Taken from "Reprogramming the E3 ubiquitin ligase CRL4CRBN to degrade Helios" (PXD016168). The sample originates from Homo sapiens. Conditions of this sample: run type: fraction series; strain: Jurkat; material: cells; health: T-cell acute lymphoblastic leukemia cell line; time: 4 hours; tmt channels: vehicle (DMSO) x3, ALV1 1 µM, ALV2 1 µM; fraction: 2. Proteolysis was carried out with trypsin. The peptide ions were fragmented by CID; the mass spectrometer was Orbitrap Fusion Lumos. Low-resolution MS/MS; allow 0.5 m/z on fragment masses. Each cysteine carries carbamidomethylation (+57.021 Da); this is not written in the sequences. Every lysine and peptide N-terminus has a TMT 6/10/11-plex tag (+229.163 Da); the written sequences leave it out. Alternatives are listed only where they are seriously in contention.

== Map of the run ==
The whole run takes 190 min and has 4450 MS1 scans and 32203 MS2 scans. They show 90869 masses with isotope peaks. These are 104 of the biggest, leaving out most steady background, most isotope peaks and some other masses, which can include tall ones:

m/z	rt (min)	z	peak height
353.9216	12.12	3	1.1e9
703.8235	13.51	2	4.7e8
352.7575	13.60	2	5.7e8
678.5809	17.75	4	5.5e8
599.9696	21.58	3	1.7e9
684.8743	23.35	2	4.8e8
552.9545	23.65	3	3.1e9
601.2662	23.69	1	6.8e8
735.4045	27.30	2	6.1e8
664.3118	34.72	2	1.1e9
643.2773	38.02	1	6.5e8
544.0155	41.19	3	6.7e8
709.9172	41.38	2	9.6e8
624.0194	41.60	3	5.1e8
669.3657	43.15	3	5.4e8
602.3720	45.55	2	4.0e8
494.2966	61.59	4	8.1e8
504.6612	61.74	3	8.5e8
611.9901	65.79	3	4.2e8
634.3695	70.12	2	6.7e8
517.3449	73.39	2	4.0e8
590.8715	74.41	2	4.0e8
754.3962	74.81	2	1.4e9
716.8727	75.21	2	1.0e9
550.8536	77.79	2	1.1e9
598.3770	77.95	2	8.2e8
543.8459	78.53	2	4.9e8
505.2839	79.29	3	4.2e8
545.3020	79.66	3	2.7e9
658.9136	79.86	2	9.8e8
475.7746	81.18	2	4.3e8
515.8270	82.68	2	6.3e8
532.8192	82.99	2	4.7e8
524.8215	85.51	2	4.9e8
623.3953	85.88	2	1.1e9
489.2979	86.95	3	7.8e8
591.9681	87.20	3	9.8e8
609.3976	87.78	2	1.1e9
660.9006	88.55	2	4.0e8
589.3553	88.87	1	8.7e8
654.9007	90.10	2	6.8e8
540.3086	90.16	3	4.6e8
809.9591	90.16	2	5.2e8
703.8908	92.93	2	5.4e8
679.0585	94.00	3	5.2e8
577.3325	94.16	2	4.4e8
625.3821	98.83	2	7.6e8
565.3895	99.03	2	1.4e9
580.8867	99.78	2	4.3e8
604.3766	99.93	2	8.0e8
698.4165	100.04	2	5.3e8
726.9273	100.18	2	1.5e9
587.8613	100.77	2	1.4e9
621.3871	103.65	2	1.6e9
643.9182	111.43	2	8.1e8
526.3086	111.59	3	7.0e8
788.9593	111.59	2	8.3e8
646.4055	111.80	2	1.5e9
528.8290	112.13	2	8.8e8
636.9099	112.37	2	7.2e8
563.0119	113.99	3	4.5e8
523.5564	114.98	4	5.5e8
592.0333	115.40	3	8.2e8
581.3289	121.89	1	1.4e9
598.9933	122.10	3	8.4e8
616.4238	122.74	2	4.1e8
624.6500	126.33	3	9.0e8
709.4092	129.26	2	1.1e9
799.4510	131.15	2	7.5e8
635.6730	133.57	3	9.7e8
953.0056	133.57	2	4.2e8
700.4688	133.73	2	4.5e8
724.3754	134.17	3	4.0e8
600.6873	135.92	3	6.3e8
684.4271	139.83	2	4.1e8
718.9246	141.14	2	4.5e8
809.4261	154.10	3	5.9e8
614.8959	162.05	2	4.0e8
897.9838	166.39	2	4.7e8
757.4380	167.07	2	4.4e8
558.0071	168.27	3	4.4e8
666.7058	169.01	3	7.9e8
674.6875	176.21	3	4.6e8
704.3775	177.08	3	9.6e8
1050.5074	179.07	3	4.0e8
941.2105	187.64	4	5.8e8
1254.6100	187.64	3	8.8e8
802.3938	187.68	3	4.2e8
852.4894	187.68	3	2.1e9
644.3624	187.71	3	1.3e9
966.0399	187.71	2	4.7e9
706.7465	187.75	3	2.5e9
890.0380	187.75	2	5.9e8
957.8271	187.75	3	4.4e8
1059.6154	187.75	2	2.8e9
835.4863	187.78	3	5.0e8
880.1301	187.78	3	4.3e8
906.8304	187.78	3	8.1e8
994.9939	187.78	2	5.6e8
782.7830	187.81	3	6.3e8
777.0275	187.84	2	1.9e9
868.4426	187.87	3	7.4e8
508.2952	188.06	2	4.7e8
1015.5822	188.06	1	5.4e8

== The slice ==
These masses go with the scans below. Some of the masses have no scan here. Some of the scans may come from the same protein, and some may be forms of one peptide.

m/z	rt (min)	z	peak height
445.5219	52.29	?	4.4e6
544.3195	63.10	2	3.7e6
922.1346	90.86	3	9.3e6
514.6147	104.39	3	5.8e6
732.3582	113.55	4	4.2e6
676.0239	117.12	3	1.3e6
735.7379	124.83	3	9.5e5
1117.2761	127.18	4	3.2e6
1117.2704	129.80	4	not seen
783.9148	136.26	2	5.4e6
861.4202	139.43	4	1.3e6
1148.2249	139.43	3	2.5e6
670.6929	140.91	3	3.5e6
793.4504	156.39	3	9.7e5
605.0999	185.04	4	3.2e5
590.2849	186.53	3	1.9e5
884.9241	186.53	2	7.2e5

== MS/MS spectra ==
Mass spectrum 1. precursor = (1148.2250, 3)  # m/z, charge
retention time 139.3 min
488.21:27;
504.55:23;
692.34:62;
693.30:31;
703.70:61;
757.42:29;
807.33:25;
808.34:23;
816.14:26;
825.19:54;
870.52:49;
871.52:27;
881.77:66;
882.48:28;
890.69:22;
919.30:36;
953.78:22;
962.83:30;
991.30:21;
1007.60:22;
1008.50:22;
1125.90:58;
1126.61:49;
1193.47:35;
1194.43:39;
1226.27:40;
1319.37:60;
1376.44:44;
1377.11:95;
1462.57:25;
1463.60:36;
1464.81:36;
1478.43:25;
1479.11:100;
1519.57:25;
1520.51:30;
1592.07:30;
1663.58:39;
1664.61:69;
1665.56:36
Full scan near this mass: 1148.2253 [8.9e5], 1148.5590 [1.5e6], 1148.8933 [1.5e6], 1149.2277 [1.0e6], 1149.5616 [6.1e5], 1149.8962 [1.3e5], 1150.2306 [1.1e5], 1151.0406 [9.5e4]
Suggested sequence: SQLQALHIGLDSSSIGSGPGDAEADDGFPESR - fairly confident, 90%
Source protein: Rho-associated protein kinase 2 (ROCK2, O75116)
Annotation: 488.21 y4, 504.55 b7^2+, 692.34 y6, 693.30 y6 iso1, 703.70 b11^2+, 757.42 b5, 807.33 y7, 870.52 b6, 871.52 b6 iso1, 890.69 b15^2+, 919.30 b16^2+, 953.78 b17-H2O^2+, 962.83 b17^2+ or y29^3+, 991.30 b18^2+, 1007.60 b7, 1125.90 b21^2+, 1193.47 y11, 1376.44 b26^2+, 1462.57 y14, 1464.81 a12, 1478.43 b28^2+, 1519.57 y15, 1520.51 y15 iso1, 1663.58 y17

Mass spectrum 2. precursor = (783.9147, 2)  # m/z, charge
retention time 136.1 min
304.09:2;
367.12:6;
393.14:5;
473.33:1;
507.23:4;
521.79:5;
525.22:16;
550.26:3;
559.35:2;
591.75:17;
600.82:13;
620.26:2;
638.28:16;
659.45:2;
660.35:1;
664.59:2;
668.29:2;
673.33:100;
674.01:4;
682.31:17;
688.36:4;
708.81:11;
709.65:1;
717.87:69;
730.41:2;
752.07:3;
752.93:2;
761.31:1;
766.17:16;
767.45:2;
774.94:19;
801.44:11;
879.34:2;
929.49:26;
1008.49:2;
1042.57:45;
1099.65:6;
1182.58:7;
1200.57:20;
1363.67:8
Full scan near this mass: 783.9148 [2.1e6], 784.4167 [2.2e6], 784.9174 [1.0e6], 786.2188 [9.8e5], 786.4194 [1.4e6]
Suggested sequence: SLEELQIGTYAN - confident, 99%
Source protein: 5'-AMP-activated protein kinase subunit gamma-1 (PRKAG1, P54619)
Annotation: 367.12 y3, 507.23 y5-H2O, 525.22 y5, 559.35 b3, 620.26 y6-H2O, 638.28 y6, 688.36 b4, 766.17 y7, 774.94 prec-H2O^2+, 801.44 b5, 879.34 y8, 929.49 b6, 1042.57 b7, 1099.65 b8, 1182.58 b9-H2O, 1200.57 b9, 1363.67 b10

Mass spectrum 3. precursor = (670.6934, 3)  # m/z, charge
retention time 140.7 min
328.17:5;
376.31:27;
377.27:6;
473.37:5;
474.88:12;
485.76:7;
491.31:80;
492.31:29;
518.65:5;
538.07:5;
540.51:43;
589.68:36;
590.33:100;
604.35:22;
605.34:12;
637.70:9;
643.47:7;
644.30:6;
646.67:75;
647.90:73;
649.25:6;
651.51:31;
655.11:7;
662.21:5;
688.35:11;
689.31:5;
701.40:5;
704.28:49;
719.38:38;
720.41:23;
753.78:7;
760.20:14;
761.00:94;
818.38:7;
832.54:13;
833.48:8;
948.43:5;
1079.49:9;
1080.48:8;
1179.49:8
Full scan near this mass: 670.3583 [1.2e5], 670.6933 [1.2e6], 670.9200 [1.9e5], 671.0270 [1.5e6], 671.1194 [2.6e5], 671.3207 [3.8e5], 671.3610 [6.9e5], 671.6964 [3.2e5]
Suggested sequence: EQSNPYMVLDIDK - confident, 99%
Source protein: Rho-associated protein kinase 2 (ROCK2, O75116)
Annotation: 376.31 y1, 377.27 y1 iso1, 473.37 y2-H2O, 474.88 b6^2+, 491.31 y2, 492.31 y2 iso1, 540.51 b7^2+, 589.68 b8^2+, 604.35 y3, 605.34 y3 iso1, 646.67 b9^2+, 688.35 b4, 689.31 b4 iso1, 701.40 y4-H2O, 704.28 b10^2+, 719.38 y4, 720.41 y4 iso1, 760.20 b11^2+, 832.54 y5, 833.48 y5 iso1, 948.43 b6, 1079.49 b7

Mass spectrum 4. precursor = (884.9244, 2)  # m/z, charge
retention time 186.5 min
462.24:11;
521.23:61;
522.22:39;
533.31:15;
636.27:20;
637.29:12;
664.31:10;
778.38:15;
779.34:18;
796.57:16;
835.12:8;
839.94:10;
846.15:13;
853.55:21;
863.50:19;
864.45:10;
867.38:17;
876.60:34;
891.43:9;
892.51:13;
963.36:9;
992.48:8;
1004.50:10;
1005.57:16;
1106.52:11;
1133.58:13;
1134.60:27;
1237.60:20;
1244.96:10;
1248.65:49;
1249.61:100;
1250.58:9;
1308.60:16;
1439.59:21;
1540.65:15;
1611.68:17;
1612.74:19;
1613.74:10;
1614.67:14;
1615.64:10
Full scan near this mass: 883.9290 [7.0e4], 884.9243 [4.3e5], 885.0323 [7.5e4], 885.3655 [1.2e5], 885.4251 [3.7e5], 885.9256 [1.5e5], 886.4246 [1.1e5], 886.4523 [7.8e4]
Suggested sequence: TMAMNLLEDWCR - confident, 99%
Source protein: Paraneoplastic antigen-like protein 8A (PNMA8A, Q86V59)
Annotation: 462.24 b2, 521.23 y3, 533.31 b3, 636.27 y4, 664.31 b4, 778.38 b5, 863.50 a6, 891.43 b6, 1004.50 b7, 1133.58 b8, 1248.65 b9

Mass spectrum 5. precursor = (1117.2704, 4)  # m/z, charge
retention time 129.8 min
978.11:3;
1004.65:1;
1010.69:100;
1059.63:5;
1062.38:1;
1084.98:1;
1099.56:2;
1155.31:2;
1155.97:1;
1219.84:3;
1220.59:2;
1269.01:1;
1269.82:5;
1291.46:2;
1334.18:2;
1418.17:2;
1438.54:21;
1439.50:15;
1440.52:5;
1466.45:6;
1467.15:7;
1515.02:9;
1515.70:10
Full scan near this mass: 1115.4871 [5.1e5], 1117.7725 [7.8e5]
Suggested sequence: GQN(+0.98)GDDSSAGGDFPPPAEVEPTPEAELLAQPCHDSEASK - tentative, 45% / another sequence or form - tentative, 55%
Source protein: Protein HEXIM1 (HEXIM1, O94992), if the peptide is right
Annotation: 978.11 y25^3+, 1155.31 y19^2+, 1219.84 y20^2+, 1438.54 b13, 1439.50 b13 iso1, 1466.45 y25^2+, 1515.02 y26^2+

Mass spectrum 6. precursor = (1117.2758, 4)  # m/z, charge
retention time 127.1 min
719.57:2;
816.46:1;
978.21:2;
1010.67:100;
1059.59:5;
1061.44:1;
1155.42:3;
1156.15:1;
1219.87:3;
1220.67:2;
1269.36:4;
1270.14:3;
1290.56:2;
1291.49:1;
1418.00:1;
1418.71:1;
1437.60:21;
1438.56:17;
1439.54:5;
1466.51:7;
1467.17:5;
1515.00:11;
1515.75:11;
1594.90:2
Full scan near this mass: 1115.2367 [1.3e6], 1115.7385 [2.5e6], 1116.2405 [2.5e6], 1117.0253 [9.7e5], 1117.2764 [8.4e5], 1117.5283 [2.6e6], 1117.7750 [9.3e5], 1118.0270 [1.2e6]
Suggested sequence: GQNGDDSSAGGDFPPPAEVEPTPEAELLAQPCHDSEASK isolated at M+1 - tentative, 55% / another sequence or form - tentative, 45%
Source protein: Protein HEXIM1 (HEXIM1, O94992), if the peptide is right
Annotation: 816.46 b6, 978.21 y25^3+, 1059.59 y27^3+, 1061.44 b9, 1155.42 y19^2+, 1219.87 y20^2+, 1269.36 y21^2+, 1290.56 b12, 1291.49 b12 iso1, 1437.60 b13, 1438.56 b13 iso1, 1466.51 y25^2+, 1515.00 y26^2+, 1594.90 b30-H2O^2+

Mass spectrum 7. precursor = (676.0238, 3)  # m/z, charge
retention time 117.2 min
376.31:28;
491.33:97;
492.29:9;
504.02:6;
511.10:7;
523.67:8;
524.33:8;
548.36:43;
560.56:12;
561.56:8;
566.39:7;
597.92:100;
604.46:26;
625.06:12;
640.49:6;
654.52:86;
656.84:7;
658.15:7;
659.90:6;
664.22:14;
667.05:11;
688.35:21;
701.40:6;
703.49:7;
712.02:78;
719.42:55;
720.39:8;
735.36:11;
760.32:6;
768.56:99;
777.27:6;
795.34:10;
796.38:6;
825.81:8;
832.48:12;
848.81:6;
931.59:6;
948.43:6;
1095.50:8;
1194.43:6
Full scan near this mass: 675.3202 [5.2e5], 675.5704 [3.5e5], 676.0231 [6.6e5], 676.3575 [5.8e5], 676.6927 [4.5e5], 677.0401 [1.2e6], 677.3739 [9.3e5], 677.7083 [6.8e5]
Relative to scan 3, the neutral mass is about 15.99 Da heavier. Shared peaks include that scan's b4, b6, y1, y2, y3, y4 and y5. Shifted by that mass, divided by the ion's charge: that scan's b7 to 1095.50, b7^2+ to 548.36, b8^2+ to 597.92, b9^2+ to 654.52, b10^2+ to 712.02.
Suggested sequence: EQSNPYM(+15.99)VLDIDK - confident, 99%
Source protein: Rho-associated protein kinase 2 (ROCK2, O75116)
Annotation: 376.31 y1, 491.33 y2, 492.29 y2 iso1, 548.36 b7^2+, 597.92 b8^2+, 604.46 y3, 654.52 b9^2+, 688.35 b4, 701.40 y4-H2O, 712.02 b10^2+, 719.42 y4, 720.39 y4 iso1, 768.56 b11^2+, 832.48 y5, 931.59 y6, 948.43 b6, 1095.50 b7, 1194.43 b8

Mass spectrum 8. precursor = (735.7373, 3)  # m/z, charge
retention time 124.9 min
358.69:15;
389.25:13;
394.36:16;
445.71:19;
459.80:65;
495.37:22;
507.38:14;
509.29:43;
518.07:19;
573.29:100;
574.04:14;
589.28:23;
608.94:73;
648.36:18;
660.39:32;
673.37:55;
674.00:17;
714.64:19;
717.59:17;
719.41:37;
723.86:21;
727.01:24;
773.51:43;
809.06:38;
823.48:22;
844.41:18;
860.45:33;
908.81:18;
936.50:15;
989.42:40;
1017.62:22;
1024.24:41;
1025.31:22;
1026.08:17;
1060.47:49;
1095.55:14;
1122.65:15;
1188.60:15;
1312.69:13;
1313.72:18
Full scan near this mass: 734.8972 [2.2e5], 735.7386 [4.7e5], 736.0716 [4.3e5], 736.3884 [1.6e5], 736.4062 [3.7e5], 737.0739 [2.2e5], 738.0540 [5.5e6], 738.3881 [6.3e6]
Suggested sequence: KEAMVQAEEAAAEITR - confident, 99%
Source protein: Nucleolar protein 56 (NOP56, O00567)
Annotation: 358.69 b2^2+, 389.25 y3, 394.36 b3^2+, 459.80 b4^2+, 495.37 y9^2+, 509.29 b5^2+, 573.29 b6^2+, 589.28 y5, 608.94 b7^2+, 660.39 y6, 673.37 b8^2+, 773.51 b10^2+, 809.06 b11^2+, 844.41 b12^2+, 860.45 y8, 908.81 b13^2+, 989.42 y9, 1017.62 b5, 1060.47 y10, 1188.60 y11

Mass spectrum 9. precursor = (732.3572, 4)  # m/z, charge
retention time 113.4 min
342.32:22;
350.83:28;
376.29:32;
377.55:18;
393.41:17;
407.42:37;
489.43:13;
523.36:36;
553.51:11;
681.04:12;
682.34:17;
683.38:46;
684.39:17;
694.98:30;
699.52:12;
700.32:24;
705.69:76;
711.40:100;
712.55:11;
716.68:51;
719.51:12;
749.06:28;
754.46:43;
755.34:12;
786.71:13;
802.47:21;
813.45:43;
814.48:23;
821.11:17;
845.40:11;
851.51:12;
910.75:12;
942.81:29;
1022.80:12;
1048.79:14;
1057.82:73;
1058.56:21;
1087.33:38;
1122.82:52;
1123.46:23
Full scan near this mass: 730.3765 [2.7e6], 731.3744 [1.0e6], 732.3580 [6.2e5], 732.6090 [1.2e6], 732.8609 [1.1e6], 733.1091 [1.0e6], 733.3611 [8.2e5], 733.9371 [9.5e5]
Suggested sequence: GHEFIPTLYHFPTNCEACM(+15.99)K - confident, 99%
Source protein: Rho-associated protein kinase 2 (ROCK2, O75116)
Annotation: 342.32 y3^2+, 350.83 b4^2+, 376.29 y1, 407.42 b5^2+, 523.36 y2, 682.34 b4-H2O or b15^3+, 683.38 y3, 684.39 y3 iso1, 700.32 b4, 705.69 y15^3+, 749.06 b17^3+, 754.46 y4, 755.34 y4 iso1, 786.71 b11^2+, 813.45 b5, 814.48 b5 iso1, 942.81 b14^2+, 1022.80 b15^2+, 1057.82 y15^2+, 1087.33 b16^2+, 1122.82 b17^2+

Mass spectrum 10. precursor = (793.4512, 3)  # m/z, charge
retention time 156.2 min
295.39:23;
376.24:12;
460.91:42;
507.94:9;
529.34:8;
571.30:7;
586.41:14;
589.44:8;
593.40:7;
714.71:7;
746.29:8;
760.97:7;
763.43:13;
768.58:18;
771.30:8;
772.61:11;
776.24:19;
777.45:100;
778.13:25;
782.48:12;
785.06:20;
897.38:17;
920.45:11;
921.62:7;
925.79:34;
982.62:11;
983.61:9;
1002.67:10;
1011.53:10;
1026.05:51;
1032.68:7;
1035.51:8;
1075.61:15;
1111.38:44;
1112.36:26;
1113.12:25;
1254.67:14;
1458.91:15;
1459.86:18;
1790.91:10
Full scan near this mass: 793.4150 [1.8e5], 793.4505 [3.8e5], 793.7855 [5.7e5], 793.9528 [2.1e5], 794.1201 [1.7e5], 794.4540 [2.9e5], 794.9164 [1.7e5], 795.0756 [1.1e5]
Suggested sequence: VSLGPVSYVLVDSEDGRK - confident, 99%
Source protein: Paraneoplastic antigen-like protein 8A (PNMA8A, Q86V59)
Annotation: 295.39 y3^2+, 376.24 y1, 460.91 y6^2+, 529.34 b3, 571.30 y3-H2O, 586.41 b4, 589.44 y3, 746.29 y11-H2O^2+, 782.48 b6, 897.38 y14^2+, 920.45 y6, 921.62 y6 iso1, 925.79 y15^2+, 1026.05 y17^2+, 1032.68 b8, 1035.51 y7, 1458.91 b12

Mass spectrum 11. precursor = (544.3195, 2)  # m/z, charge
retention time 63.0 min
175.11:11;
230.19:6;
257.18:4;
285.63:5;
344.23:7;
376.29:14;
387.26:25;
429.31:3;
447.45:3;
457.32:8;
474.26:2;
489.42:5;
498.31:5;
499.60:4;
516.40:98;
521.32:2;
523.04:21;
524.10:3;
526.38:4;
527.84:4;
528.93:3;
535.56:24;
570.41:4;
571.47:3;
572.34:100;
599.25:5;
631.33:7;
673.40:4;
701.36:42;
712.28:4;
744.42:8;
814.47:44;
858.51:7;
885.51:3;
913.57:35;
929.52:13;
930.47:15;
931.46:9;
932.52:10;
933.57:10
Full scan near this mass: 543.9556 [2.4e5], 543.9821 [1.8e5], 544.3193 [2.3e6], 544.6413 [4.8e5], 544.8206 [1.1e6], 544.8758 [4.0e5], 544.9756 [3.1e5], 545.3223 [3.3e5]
Suggested sequence: NLDELVR - confident, 99%
Source protein: GAS2-like protein 1 (GAS2L1, Q99501)
Annotation: 175.11 y1, 257.18 y2-NH3, 344.23 b1, 387.26 y3, 429.31 a2, 457.32 b2, 498.31 y4-H2O, 516.40 y4, 535.56 prec-H2O^2+, 572.34 b3, 631.33 y5, 673.40 a4, 701.36 b4, 744.42 y6, 814.47 b5, 885.51 a6, 913.57 b6

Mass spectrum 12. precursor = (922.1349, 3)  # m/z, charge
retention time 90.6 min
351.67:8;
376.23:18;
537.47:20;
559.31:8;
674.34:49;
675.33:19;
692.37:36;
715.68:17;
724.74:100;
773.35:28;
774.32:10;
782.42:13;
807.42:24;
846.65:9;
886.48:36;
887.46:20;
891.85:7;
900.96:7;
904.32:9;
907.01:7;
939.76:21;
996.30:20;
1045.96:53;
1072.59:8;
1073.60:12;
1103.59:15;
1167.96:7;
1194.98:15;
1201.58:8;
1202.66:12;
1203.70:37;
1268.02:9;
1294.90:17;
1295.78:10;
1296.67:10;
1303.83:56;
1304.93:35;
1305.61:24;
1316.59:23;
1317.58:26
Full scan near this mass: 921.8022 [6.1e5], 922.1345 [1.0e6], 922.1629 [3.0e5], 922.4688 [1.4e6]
Suggested sequence: EAEDVIWEDSASENQEGLRK isolated at M+1 - fairly confident, 90%
Source protein: Ribonuclease H2 subunit A (RNASEH2A, O75792)
Annotation: 351.67 y4^2+, 376.23 y1, 537.47 y7^2+, 559.31 b3, 674.34 b4, 675.33 b4 iso1, 724.74 y11^2+, 773.35 b5, 774.32 b5 iso1, 846.65 y13^2+, 886.48 b6, 887.46 b6 iso1, 939.76 y14^2+, 996.30 y15^2+, 1045.96 y16^2+, 1072.59 b7, 1073.60 y7, 1167.96 y18^2+, 1201.58 b8, 1202.66 y8, 1316.59 b9

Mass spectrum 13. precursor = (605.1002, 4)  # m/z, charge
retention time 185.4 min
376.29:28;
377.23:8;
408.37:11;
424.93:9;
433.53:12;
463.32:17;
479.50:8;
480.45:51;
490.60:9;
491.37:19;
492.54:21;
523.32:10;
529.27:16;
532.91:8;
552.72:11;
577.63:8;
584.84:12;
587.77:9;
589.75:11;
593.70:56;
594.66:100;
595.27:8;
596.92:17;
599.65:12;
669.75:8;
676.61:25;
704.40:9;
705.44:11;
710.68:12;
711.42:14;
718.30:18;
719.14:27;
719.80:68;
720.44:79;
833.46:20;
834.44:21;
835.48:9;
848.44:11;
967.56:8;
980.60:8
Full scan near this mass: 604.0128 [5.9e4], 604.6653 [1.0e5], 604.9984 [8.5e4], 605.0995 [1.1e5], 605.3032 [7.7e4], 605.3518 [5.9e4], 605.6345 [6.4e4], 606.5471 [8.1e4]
Suggested sequence: LFITEFPKPEFM(+15.99)SK - confident, 98%
Source protein: 5'-AMP-activated protein kinase subunit gamma-1 (PRKAG1, P54619)
Annotation: 376.29 y1, 377.23 y1 iso1, 463.32 y2, 492.54 y6^2+, 529.27 y9^3+, 704.40 b4, 718.30 b8^2+, 719.80 y8^2+, 833.46 b5, 980.60 b6

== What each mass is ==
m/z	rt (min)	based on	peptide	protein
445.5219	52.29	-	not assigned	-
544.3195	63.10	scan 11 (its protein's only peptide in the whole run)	NLDELVR	GAS2L1 (rests on one peptide)
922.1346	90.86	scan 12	EAEDVIWEDSASENQEGLRK isolated at M+1	RNASEH2A
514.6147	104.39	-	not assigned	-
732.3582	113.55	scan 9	GHEFIPTLYHFPTNCEACM(+15.99)K	ROCK2
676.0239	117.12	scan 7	EQSNPYM(+15.99)VLDIDK	ROCK2
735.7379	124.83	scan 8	KEAMVQAEEAAAEITR	NOP56
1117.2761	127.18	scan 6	GQNGDDSSAGGDFPPPAEVEPTPEAELLAQPCHDSEASK isolated at M+1 (uncertain)	HEXIM1, if the peptide is right
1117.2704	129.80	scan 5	GQN(+0.98)GDDSSAGGDFPPPAEVEPTPEAELLAQPCHDSEASK (only a guess)	HEXIM1, if the peptide is right
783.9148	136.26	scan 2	SLEELQIGTYAN	PRKAG1
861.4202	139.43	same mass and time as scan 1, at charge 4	SQLQALHIGLDSSSIGSGPGDAEADDGFPESR	ROCK2
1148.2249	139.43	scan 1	SQLQALHIGLDSSSIGSGPGDAEADDGFPESR	ROCK2
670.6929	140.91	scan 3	EQSNPYMVLDIDK	ROCK2
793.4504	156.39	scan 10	VSLGPVSYVLVDSEDGRK	PNMA8A
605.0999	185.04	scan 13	LFITEFPKPEFM(+15.99)SK	PRKAG1
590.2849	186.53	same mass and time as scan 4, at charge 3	TMAMNLLEDWCR	PNMA8A
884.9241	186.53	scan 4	TMAMNLLEDWCR	PNMA8A

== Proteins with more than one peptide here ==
- Scans 1, 3, 7 and 9: 3 peptides of Rho-associated protein kinase 2 (ROCK2, O75116). These scans cover residues 1121-1152, 1192-1204 and 1260-1279 of its 1388 residues.
- Scans 2 and 13: 2 peptides of 5'-AMP-activated protein kinase subunit gamma-1 (PRKAG1, P54619). These scans cover residues 178-203 of its 331 residues.
- Scans 4 and 10: 2 peptides of Paraneoplastic antigen-like protein 8A (PNMA8A, Q86V59). These scans cover residues 4-15 and 367-384 of its 439 residues.